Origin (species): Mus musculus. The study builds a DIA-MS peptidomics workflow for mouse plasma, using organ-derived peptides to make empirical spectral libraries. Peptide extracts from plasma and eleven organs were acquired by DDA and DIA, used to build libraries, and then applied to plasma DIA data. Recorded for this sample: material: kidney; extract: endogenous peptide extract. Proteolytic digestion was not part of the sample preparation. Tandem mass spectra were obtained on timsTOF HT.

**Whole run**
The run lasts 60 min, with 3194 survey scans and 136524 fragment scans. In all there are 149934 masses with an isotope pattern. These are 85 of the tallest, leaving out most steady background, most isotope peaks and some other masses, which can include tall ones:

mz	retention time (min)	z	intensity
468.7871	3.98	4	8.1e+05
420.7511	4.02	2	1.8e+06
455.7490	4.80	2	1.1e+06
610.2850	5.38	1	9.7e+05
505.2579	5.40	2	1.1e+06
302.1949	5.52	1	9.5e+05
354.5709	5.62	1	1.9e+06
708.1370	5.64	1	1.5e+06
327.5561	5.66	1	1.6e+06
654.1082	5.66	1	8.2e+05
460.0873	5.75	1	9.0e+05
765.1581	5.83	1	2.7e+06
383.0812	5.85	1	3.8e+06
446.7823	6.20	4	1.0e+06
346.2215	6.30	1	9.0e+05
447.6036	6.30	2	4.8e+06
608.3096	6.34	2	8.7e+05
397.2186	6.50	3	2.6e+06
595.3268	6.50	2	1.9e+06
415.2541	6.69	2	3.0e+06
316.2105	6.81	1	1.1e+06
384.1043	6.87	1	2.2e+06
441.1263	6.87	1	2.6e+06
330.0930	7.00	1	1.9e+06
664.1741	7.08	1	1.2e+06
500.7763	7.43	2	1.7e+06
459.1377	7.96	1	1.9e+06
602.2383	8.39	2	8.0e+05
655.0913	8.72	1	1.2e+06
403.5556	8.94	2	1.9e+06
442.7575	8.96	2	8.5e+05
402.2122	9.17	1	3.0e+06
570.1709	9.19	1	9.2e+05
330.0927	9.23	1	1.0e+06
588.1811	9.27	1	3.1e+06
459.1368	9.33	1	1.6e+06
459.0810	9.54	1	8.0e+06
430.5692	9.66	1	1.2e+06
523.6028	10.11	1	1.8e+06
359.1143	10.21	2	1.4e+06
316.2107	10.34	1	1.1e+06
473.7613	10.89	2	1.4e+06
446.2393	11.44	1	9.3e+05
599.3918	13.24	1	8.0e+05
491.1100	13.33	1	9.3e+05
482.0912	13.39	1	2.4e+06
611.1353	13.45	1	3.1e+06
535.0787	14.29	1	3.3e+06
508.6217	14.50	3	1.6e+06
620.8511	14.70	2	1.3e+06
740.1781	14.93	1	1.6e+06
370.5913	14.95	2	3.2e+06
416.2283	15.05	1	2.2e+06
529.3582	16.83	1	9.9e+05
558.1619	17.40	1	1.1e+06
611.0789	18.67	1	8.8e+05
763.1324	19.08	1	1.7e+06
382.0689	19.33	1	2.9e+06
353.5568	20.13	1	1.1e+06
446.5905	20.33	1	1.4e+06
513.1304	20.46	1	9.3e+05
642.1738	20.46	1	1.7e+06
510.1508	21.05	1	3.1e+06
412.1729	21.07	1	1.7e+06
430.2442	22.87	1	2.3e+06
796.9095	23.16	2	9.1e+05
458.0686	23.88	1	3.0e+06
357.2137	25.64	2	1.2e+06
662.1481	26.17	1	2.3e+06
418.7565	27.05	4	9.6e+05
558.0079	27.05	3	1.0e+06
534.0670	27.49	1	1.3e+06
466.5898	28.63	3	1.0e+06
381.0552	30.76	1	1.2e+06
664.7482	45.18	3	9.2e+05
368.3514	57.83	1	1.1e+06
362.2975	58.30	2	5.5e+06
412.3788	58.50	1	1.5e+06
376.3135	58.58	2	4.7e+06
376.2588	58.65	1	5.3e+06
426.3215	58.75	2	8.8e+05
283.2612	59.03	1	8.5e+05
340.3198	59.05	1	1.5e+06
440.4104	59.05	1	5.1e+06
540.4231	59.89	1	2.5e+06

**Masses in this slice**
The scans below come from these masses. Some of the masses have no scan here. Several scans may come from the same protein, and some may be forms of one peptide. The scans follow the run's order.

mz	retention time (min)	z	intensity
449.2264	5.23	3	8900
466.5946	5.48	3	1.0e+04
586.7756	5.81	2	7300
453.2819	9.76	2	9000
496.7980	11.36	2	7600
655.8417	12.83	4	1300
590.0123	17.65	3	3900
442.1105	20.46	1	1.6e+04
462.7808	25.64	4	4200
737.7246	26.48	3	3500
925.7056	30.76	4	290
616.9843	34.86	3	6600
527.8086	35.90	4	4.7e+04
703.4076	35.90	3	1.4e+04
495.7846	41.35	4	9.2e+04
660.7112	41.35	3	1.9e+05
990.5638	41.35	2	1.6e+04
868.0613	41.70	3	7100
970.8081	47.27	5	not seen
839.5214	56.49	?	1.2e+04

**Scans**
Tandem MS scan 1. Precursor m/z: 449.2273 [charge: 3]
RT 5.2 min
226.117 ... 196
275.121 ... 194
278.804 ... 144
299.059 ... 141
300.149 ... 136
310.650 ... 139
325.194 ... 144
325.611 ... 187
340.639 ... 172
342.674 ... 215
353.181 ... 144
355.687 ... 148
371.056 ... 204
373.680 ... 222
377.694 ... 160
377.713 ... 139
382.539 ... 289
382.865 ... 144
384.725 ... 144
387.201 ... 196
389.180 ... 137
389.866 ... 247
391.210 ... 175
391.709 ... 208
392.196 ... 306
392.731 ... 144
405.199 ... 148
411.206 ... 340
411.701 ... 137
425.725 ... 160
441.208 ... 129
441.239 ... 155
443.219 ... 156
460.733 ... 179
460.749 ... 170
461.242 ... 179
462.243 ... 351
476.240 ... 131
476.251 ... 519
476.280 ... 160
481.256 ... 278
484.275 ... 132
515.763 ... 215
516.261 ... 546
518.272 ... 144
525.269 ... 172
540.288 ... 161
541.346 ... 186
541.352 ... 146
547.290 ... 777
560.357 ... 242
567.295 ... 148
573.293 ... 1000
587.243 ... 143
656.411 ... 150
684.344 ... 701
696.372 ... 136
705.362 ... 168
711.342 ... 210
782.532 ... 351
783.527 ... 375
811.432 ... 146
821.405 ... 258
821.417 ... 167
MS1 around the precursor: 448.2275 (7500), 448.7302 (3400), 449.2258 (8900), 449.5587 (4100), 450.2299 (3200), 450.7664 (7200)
Match: EAPQVHHAATER (prob. 99%)
Source protein: Spectrin beta chain, erythrocytic (Sptb, P15508)
Peaks accounted for:
342.674: y6++
387.201: y3-H2O
411.206: y7++
443.219: prec-H2O+++
460.733: y8++
476.251: y4
515.763: y9-H2O++
516.261: y9-NH3++
525.269: b5
547.290: y5
573.293: y10++
684.344: y6
821.405: y7

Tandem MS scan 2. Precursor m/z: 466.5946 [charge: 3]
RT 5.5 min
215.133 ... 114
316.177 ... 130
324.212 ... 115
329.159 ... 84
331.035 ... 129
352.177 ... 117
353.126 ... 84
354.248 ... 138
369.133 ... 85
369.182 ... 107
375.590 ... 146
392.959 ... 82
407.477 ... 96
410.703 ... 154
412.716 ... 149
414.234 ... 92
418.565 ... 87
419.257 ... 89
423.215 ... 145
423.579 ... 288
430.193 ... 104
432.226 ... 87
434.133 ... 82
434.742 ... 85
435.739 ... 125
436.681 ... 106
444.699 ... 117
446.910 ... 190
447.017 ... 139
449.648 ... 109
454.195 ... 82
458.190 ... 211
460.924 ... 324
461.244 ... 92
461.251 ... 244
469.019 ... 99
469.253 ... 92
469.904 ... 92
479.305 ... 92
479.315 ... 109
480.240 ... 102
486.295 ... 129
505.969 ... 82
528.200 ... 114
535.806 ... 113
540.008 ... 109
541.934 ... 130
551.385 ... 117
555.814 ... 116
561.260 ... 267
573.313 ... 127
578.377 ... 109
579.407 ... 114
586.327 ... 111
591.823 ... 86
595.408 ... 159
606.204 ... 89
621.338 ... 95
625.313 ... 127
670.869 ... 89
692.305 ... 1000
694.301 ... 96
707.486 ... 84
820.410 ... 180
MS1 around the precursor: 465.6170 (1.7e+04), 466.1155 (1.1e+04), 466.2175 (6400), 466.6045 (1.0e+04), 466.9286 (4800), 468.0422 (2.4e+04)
Match: RPPKVKMEQRE (prob. 99%)
Source protein: DnaJ homolog subfamily C member 8 (Dnajc8, Q6NZB0)
Peaks accounted for:
410.703: y6++
419.257: b7++
432.226: y3
460.924: prec-NH3+++
479.305: b4
561.260: y4
578.377: b5
621.338: y10++
692.305: y5
820.410: y6

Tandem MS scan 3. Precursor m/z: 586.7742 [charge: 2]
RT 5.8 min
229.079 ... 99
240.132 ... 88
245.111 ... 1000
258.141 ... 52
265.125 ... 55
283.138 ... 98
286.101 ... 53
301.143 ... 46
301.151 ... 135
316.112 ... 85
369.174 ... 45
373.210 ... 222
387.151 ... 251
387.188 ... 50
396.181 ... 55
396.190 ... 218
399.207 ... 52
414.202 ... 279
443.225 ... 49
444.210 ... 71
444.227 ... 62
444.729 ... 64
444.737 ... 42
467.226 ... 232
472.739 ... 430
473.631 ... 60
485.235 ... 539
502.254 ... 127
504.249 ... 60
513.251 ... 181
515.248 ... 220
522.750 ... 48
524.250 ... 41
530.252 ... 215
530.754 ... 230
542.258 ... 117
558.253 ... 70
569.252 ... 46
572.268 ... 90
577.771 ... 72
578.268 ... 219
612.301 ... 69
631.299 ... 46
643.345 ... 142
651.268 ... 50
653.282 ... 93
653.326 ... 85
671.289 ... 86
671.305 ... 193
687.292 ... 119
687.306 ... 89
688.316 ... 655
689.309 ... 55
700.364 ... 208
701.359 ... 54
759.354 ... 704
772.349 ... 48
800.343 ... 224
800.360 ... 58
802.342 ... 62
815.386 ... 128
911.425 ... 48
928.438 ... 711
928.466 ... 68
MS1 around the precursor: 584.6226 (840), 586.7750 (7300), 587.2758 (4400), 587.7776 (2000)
Match: (+42.01)-ADGKAGEEKPE (prob. 99%)
Source protein: PEST proteolytic signal-containing nuclear protein (Pcnp, Q6P8I4)
Peaks accounted for:
229.079: b2
245.111: y2
286.101: b3
301.151: internal DGK
316.112: internal GEE
373.210: y3
387.151: internal AGEE
387.188: internal EEK
396.190: b4-H2O
414.202: b4
444.210: internal GEEK
444.227: y8++
444.729: y8++ isotope
467.226: b5-H2O
472.739: y9++
485.235: b5
502.254: y4
504.249: b10-H2O++
513.251: b10++
524.250: b6-H2O
530.252: y10++
530.754: y10++ isotope
542.258: b6
577.771: prec-H2O++
578.268: prec-NH3++
631.299: y5
653.282: b7-H2O
671.289: y6-NH3
671.305: b7
688.316: y6
759.354: y7
772.349: a8
800.343: b8
928.438: b9

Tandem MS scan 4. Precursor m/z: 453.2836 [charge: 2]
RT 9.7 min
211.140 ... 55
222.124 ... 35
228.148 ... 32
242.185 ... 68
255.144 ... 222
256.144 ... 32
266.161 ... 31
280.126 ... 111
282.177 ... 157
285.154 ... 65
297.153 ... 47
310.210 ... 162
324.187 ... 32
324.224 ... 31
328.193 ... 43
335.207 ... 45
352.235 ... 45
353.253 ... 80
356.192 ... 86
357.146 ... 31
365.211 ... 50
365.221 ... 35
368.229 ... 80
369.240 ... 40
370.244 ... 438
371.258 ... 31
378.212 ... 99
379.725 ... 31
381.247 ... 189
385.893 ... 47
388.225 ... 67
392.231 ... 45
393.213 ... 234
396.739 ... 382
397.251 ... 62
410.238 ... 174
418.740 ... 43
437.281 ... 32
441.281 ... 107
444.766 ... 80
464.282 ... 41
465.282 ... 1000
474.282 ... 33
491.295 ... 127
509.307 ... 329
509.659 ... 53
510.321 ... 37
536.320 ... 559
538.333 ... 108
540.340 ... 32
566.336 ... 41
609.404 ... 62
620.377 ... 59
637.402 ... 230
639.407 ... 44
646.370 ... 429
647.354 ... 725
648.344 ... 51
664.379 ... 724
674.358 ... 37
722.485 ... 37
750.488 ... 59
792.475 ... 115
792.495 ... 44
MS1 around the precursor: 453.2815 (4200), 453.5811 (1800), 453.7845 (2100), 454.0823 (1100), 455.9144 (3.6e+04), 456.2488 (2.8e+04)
Match: LKQAPLVH (prob. 99%)
Source protein: Clathrin light chain A (Clta, O08585)
Peaks accounted for:
242.185: b2
255.144: y2
297.153: internal QAP
310.210: internal PLV
352.235: b3-H2O
368.229: y3
370.244: b3
381.247: internal APLV
388.225: y7-NH3++
396.739: y7++
410.238: internal QAPL
441.281: b4
444.766: prec-NH3++
465.282: y4
536.320: y5
538.333: b5
647.354: y6-NH3
664.379: y6
750.488: b7
792.475: y7

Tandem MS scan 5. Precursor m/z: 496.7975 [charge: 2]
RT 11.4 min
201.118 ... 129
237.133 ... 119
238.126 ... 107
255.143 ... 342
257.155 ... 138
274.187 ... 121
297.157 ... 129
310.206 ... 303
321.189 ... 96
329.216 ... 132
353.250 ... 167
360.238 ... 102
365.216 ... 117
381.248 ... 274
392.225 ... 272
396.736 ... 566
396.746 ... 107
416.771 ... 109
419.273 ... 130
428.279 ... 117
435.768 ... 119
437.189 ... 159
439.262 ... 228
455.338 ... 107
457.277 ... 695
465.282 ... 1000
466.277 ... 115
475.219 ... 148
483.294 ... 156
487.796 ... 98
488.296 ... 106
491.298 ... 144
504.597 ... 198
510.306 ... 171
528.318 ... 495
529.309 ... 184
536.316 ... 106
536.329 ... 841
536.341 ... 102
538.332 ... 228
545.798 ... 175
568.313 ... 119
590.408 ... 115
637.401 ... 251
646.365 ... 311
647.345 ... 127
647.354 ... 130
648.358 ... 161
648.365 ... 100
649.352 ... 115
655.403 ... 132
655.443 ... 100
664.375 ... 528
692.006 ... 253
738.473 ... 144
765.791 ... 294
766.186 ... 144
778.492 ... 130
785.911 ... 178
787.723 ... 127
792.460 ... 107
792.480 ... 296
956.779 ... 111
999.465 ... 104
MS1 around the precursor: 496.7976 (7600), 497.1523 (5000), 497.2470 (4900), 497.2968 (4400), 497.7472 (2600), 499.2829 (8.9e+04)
Compared with scan 4, this peptide measures about 87.03 Da heavier. The peaks in common include that scan's y2, y4, y5, y6, y7 and y7++. Shifted by that mass: scan 4's b2 to 329.216 (b3 here), b3 to 457.277 (b4 here), b4 to 528.318 (b5 here).
Match: SLKQAPLVH (prob. 99%)
Source protein: Clathrin light chain A (Clta, O08585)
Peaks accounted for:
237.133: y2-H2O
255.143: y2
297.157: internal QAP
329.216: b3
381.248: internal APLV
396.736: y7++
439.262: b4-H2O
457.277: b4
465.282: y4
487.796: prec-H2O++
488.296: prec-H2O++ isotope
510.306: b5-H2O
528.318: b5
536.316: y5
647.354: y6-NH3
664.375: y6
792.480: y7

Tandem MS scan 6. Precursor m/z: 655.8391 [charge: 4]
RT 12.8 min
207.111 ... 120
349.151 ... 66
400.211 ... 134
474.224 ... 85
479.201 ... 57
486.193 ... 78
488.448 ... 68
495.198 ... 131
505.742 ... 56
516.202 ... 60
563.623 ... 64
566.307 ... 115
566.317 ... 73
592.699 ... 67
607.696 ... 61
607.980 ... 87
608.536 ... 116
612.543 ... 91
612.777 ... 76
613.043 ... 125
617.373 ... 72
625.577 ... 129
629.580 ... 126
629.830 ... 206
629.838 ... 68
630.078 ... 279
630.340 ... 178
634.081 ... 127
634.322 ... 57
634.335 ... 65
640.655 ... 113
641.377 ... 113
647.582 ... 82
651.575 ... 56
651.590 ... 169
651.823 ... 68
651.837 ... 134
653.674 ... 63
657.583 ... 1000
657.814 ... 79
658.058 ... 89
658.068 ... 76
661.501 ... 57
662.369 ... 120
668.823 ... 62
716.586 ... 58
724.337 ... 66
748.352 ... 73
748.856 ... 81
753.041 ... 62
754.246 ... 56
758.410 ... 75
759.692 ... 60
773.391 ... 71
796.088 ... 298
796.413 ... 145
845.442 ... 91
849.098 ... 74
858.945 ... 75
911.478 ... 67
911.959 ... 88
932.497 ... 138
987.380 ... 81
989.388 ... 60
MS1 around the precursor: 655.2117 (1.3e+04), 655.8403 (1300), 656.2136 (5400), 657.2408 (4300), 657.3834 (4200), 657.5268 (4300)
Match: SFNKGKHGFSDNQKLWERNIKS (prob. 90%)
Source protein: PEST proteolytic signal-containing nuclear protein (Pcnp, Q6P8I4)
Peaks accounted for:
207.111: a2
349.151: b3
400.211: b7++
563.623: b15+++
607.980: y15+++
617.373: y5
634.081: y21++++
634.335: y21++++ isotope
651.590: prec-NH3++++
651.837: prec-NH3++++ isotope
653.674: y16+++
662.369: b6
724.337: b13++
796.088: y20+++
796.413: b20+++
911.478: y15++
932.497: y7

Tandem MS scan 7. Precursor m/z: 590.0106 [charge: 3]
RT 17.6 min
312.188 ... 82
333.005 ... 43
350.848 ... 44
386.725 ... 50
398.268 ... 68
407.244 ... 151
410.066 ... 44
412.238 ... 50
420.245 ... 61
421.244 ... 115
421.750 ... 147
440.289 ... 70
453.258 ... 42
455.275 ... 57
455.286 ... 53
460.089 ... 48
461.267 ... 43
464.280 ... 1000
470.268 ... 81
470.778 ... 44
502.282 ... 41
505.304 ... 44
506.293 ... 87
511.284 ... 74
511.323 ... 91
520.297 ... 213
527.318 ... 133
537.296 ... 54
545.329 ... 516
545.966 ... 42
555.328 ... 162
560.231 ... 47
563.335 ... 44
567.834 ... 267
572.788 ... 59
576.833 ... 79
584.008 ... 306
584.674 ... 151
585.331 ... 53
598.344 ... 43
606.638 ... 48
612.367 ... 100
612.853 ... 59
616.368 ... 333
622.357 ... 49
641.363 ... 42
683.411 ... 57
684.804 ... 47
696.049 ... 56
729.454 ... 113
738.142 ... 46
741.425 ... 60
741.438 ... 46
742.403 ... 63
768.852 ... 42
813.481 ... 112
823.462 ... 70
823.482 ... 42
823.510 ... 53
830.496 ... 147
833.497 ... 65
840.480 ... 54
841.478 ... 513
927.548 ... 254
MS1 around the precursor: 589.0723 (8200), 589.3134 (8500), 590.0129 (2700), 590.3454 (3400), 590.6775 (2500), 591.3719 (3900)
Match: ASKPKETVPTLAPKTLS (prob. 99%)
Source protein: PEST proteolytic signal-containing nuclear protein (Pcnp, Q6P8I4)
Peaks accounted for:
407.244: y8-NH3++
412.238: b8-H2O++
421.244: b8++
440.289: internal PKTL
455.275: y9-H2O++
464.280: y9++
505.304: y10-NH3++
511.284: b10-H2O++
520.297: b10++
527.318: y5-H2O
545.329: y5
555.328: y11-H2O++
567.834: b11-H2O++
576.833: b11++
584.008: prec-H2O+++
598.344: y6-H2O
616.368: y6
641.363: b6
729.454: y7
741.438: y14++
742.403: b7
813.481: y8-NH3
823.462: b8-H2O
823.482: b16-NH3++
830.496: y8
840.480: y16-NH3++
841.478: b8
927.548: y9

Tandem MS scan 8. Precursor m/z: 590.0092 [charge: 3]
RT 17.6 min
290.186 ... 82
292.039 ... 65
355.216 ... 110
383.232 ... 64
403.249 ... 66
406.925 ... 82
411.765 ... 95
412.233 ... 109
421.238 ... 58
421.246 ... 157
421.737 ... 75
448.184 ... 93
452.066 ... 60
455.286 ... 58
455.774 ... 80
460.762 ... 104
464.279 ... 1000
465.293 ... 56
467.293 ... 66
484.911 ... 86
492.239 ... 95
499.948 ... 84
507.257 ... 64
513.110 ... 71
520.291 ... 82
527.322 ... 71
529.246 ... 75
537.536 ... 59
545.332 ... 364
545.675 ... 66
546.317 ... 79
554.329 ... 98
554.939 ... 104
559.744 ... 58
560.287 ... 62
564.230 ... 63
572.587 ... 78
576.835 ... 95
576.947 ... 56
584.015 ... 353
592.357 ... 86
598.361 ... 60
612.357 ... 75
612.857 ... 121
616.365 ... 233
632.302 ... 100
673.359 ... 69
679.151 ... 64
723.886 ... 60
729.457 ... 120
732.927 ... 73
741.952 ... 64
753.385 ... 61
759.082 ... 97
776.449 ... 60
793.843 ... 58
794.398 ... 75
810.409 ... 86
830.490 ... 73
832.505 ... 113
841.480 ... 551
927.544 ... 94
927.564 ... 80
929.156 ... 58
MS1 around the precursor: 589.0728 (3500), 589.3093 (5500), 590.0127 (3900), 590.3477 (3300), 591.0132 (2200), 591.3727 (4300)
The same precursor as scan 7 and at about the same time. Shared peaks include that scan's b10++, b11++, y5, y6, y7, y8, y9 and y9++.
Match: ASKPKETVPTLAPKTLS (prob. 90%)
Source protein: PEST proteolytic signal-containing nuclear protein (Pcnp, Q6P8I4)
Peaks accounted for:
383.232: internal PTLA
412.233: b8-H2O++
421.246: b8++
455.774: y9-NH3++
460.762: b9-H2O++
464.279: y9++
520.291: b10++
527.322: y5-H2O
545.332: y5
576.835: b11++
584.015: prec-H2O+++
598.361: y6-H2O
612.357: b12++
616.365: y6
729.457: y7
732.927: y14-NH3++
830.490: y8
841.480: b8
927.544: y9

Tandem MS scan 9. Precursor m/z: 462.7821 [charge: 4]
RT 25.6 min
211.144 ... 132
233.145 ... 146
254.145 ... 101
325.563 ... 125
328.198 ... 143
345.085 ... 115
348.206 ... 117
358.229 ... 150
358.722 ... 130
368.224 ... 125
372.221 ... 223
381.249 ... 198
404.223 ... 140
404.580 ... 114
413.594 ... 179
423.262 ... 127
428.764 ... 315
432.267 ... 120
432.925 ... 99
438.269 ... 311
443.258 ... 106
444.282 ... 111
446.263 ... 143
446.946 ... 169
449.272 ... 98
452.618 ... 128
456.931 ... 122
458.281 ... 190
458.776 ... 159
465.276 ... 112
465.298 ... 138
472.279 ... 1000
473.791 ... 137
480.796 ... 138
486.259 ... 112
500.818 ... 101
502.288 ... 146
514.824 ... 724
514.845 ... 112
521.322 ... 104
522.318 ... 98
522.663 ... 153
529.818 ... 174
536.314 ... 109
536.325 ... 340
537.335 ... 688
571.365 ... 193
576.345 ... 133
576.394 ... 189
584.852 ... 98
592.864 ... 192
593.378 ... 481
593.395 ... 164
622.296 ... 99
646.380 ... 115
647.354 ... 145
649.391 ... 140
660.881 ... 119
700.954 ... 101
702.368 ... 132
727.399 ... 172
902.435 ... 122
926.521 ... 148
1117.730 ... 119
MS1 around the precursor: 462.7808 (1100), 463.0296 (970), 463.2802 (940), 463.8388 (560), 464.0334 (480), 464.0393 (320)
Against scan 4, this peptide measures about 942.55 Da heavier. Shared peaks include that scan's y3, y4 and y5.
Match: RMRSVLISLKQAPLVH (prob. 90%)
Source protein: Clathrin light chain A (Clta, O08585)
Peaks accounted for:
233.145: y4++
328.198: internal KQA
368.224: y3
372.221: b6++
381.249: internal APLV
428.764: b7++
438.269: b11+++
458.281: prec-H2O++++
465.276: y4
472.279: b8++
536.314: y5
592.864: b10++
647.354: y6-NH3
926.521: b8-NH3

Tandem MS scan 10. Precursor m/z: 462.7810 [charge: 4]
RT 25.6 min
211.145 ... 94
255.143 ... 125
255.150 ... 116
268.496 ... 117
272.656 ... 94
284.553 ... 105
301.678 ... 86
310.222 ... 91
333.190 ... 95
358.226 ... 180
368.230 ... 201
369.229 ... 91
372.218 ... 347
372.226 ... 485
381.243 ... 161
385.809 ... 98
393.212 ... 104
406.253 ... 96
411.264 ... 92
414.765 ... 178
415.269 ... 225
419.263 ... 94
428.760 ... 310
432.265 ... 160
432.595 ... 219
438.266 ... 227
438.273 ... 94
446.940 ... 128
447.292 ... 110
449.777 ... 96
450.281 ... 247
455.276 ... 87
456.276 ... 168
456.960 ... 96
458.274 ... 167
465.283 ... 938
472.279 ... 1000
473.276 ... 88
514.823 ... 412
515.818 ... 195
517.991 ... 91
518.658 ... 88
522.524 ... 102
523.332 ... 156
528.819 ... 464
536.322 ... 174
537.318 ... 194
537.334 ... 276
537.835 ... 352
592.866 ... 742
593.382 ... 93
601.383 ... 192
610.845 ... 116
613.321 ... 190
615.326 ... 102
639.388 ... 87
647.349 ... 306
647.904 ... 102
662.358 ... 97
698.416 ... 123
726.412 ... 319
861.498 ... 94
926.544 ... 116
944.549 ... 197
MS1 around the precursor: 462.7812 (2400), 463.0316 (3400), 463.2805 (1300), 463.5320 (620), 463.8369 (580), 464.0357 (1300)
Same precursor as scan 9 and at about the same time. Shared peaks include scan 9's b6++, b7++, b8++, b10++, b11+++, y3, y4 and y5.
Match: RMRSVLISLKQAPLVH (prob. 99%)
Source protein: Clathrin light chain A (Clta, O08585)
Peaks accounted for:
211.145: internal PL
255.143: y2
368.230: y3
369.229: y10+++
372.218: b6++
428.760: b7++
438.266: b11+++
458.274: prec-H2O++++
465.283: y4
472.279: b8++
528.819: b9++
536.322: y5
592.866: b10++
613.321: b5-NH3
647.349: y6-NH3
647.904: b11-H2O++
726.412: b6-NH3

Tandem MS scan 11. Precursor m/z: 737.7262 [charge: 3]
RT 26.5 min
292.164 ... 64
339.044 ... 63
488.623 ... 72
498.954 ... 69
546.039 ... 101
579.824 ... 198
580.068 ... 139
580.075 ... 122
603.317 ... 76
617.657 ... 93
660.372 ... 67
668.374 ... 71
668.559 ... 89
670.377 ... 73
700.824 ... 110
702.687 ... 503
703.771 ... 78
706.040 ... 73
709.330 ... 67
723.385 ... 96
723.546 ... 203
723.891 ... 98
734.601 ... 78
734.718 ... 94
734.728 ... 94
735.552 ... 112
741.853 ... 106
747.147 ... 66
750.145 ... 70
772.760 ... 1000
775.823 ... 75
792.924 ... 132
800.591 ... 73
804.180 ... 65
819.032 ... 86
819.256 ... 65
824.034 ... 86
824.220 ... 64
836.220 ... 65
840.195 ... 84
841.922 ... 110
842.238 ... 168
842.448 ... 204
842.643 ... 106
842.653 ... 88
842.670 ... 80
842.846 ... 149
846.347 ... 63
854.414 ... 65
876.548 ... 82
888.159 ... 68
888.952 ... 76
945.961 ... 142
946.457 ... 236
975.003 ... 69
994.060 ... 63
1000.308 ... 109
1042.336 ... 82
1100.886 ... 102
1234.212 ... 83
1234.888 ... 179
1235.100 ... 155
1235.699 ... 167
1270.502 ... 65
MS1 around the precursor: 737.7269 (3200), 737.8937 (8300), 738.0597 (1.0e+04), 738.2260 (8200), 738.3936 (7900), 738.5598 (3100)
Match: ASPPSRFVLGLDVGSTVIRCH (prob. 60%)
Source protein: Glycerol kinase 5 (Gk5, Q8BX05), if the peptide is right
Peaks accounted for:
670.377: b13++
792.924: b16++
842.448: b8
854.414: y8-H2O

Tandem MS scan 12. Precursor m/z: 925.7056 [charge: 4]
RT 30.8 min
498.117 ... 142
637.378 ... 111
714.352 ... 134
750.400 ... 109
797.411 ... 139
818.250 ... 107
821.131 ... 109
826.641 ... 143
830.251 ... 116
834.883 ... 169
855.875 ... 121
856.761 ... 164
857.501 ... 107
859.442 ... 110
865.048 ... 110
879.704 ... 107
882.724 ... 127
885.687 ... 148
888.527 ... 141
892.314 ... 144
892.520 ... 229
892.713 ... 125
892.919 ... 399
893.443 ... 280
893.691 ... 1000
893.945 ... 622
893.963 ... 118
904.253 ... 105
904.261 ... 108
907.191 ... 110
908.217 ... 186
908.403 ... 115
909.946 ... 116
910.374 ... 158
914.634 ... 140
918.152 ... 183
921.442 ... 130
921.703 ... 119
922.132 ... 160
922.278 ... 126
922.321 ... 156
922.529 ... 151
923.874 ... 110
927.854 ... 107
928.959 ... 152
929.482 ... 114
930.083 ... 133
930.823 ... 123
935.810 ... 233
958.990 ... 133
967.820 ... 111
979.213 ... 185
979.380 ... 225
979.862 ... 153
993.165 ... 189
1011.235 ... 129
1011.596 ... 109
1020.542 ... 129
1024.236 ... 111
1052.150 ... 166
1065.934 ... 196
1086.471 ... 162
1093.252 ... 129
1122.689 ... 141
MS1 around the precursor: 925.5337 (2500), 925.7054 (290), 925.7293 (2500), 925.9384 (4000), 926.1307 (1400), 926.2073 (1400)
Match: not identified

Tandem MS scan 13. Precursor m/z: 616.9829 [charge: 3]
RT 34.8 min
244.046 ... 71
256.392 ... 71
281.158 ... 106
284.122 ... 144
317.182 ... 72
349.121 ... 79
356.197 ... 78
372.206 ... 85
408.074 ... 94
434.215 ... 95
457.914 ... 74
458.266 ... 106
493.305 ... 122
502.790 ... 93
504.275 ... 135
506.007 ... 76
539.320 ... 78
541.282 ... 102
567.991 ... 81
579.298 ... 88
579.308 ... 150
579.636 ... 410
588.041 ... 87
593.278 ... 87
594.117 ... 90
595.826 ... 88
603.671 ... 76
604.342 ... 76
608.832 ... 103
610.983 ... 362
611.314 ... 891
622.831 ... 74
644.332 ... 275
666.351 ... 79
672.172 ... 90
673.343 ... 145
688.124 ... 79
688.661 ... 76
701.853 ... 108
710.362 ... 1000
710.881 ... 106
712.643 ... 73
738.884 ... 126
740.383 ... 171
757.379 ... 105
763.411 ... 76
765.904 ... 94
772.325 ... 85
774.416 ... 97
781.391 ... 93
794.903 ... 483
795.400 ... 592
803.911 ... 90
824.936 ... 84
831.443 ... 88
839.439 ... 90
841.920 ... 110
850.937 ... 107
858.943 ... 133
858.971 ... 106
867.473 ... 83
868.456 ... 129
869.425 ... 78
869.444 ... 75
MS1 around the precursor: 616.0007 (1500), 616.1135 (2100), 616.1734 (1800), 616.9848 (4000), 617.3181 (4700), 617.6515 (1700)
Match: (+42.01)-ASTKPLSRFWEWGKN (prob. 99%)
Source protein: Oxaloacetate tautomerase FAHD1, mitochondrial (Fahd1, Q8R0F8)
Peaks accounted for:
284.122: b3-H2O
317.182: internal STK
372.206: internal WGK
579.308: y14+++
608.832: b10++
610.983: prec-H2O+++
611.314: prec-NH3+++
673.343: b11++
701.853: y11-NH3++
710.362: y11++
757.379: b12-H2O++
765.904: y12-NH3++
774.416: y12++
794.903: b13++
795.400: b13++ isotope
824.936: y13++
858.943: b14++
868.456: y14++

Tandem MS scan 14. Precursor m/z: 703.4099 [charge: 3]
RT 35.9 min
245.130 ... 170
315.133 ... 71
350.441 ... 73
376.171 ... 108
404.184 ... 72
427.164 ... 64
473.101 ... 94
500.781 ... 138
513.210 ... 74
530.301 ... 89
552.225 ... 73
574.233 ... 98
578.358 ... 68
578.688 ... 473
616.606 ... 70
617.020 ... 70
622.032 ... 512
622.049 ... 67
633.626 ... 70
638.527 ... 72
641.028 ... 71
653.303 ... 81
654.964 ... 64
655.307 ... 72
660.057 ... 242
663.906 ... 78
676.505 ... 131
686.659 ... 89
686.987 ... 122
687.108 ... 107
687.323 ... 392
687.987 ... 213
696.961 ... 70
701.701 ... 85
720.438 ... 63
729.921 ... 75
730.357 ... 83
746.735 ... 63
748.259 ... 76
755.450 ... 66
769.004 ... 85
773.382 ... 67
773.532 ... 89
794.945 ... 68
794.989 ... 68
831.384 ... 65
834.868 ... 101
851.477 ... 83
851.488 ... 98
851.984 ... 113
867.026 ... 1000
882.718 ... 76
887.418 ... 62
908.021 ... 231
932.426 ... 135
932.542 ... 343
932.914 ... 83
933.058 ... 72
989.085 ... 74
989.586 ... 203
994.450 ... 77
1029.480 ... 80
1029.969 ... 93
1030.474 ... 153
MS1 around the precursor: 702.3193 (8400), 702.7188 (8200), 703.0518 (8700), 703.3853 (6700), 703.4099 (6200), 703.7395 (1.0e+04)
Match: MLMPKKNRIAIYELLFK (prob. 90%)
Source protein: Small ribosomal subunit protein eS10 (Rps10, P63325)
Peaks accounted for:
245.130: b2
376.171: b3
622.032: y15+++
794.945: b13++
851.477: b14++
851.984: b14++ isotope
867.026: y14++
908.021: b15++
932.542: y15++
989.085: y16++

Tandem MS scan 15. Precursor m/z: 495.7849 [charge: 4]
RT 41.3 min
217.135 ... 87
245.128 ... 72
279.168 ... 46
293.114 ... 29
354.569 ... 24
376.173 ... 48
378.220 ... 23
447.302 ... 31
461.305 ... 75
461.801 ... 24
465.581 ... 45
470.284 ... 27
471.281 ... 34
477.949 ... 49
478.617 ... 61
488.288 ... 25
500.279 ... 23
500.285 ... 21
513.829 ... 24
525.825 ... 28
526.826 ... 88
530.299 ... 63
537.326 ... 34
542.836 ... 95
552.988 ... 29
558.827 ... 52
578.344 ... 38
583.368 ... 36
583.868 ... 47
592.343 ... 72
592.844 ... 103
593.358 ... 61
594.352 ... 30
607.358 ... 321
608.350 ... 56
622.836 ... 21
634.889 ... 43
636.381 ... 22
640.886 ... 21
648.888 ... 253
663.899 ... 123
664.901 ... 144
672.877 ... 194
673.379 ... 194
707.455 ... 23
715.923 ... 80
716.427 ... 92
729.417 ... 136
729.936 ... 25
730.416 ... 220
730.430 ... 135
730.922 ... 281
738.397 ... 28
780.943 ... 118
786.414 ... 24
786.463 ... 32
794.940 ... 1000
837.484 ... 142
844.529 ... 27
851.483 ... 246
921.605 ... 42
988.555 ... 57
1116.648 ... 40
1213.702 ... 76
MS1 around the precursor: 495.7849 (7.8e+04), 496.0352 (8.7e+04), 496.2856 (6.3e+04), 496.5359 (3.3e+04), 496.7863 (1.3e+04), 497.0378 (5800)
Compared with scan 14, the neutral mass is about 128.10 Da lighter. Recurring here: scan 14's b2, b3, b13++ and b14++.
Match: MLMPKKNRIAIYELLF (prob. 99%)
Source protein: Small ribosomal subunit protein eS10 (Rps10, P63325)
Peaks accounted for:
217.135: a2
245.128: b2
279.168: y2
376.173: b3
470.284: internal LMPK
500.285: b8++
530.299: b13+++
592.343: b10++
592.844: b10++ isotope
648.888: b11++
729.417: b6
730.416: b12++
730.922: b12++ isotope
794.940: b13++
851.483: b14++

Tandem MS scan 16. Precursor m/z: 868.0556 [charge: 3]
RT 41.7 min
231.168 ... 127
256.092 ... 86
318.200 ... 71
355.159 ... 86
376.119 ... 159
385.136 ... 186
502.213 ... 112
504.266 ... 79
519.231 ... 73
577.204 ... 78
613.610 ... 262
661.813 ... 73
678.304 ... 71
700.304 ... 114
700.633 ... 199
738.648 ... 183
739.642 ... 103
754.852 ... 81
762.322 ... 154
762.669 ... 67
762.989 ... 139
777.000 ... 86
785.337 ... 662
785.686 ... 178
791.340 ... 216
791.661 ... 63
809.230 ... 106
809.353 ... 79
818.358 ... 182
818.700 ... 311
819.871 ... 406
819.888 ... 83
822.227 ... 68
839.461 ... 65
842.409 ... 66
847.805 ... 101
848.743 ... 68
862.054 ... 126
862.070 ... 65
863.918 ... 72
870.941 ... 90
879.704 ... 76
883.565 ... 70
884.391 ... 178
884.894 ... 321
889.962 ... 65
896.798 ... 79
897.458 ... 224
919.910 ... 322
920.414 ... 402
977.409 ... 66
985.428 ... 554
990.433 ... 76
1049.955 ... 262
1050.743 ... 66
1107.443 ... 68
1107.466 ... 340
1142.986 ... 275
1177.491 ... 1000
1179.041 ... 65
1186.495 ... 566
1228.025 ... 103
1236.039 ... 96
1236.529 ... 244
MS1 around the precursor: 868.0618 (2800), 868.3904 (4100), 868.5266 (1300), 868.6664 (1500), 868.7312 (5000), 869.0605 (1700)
Match: SFKAEDSNSAQRWMEAMEDASVL (prob. 99%)
Source protein: FYVE, RhoGEF and PH domain-containing protein 5 (Fgd5, Q80UZ0)
Peaks accounted for:
231.168: y2
318.200: y3
376.119: internal MED
504.266: y5
519.231: b10++
678.304: b6
819.871: b14++
862.054: prec-H2O+++
884.391: b15++
884.894: b15++ isotope
919.910: b16++
920.414: b16++ isotope
985.428: b17++
1049.955: b18++
1107.466: b19++
1142.986: b20++
1177.491: b21-H2O++
1186.495: b21++
1236.039: b22++

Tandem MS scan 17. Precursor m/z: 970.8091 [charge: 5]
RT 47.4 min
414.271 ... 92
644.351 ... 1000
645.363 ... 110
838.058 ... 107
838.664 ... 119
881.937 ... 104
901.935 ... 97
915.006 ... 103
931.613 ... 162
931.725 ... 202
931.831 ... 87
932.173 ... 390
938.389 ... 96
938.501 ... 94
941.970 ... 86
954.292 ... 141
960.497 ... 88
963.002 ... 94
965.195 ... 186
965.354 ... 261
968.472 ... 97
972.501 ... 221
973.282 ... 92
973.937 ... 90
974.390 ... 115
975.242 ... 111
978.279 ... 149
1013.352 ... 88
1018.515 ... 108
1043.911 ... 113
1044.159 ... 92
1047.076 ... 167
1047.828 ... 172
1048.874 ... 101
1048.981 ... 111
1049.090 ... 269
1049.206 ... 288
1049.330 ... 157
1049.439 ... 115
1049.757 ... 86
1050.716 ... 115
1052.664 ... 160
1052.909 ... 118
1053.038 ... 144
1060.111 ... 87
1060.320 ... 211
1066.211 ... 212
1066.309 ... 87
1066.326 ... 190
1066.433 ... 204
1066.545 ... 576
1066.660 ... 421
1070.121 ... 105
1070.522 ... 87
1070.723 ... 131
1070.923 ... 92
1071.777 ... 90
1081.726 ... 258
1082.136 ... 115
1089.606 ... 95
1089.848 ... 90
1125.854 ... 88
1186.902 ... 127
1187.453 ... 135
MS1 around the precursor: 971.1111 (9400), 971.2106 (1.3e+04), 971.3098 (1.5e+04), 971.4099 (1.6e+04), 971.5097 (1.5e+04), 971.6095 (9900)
Match: no confident match

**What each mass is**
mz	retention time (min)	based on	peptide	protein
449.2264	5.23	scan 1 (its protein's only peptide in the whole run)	EAPQVHHAATER	Sptb (rests on one peptide)
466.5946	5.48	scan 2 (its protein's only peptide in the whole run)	RPPKVKMEQRE	Dnajc8 (rests on one peptide)
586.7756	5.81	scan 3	(+42.01)-ADGKAGEEKPE	Pcnp
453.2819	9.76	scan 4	LKQAPLVH	Clta
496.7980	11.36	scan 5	SLKQAPLVH	Clta
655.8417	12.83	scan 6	SFNKGKHGFSDNQKLWERNIKS	Pcnp
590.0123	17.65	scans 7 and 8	ASKPKETVPTLAPKTLS	Pcnp
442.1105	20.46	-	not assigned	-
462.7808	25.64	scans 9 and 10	RMRSVLISLKQAPLVH	Clta
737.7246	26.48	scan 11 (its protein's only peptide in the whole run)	ASPPSRFVLGLDVGSTVIRCH (uncertain)	Gk5, if the peptide is right (rests on one peptide)
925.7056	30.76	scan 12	not assigned	-
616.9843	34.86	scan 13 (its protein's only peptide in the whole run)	(+42.01)-ASTKPLSRFWEWGKN	Fahd1 (rests on one peptide)
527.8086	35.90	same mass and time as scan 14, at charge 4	MLMPKKNRIAIYELLFK	Rps10
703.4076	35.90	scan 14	MLMPKKNRIAIYELLFK	Rps10
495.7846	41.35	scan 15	MLMPKKNRIAIYELLF	Rps10
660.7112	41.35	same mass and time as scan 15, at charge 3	MLMPKKNRIAIYELLF	Rps10
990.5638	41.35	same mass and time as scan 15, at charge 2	MLMPKKNRIAIYELLF	Rps10
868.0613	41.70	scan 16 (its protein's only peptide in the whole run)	SFKAEDSNSAQRWMEAMEDASVL	Fgd5 (rests on one peptide)
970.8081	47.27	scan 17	not assigned	-
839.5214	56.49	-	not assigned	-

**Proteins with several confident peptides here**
- Scans 3, 6, 7 and 8: 3 peptides of PEST proteolytic signal-containing nuclear protein (Pcnp, Q6P8I4). These scans cover residues 2-12, 92-108 and 147-168 of its 178 residues.
- Scans 4, 5, 9 and 10: 3 peptides of Clathrin light chain A (Clta, O08585). These scans cover residues 220-235 of its 235 residues.
- Scans 14 and 15: 2 peptides of Small ribosomal subunit protein eS10 (Rps10, P63325). These scans cover residues 1-17 of its 165 residues.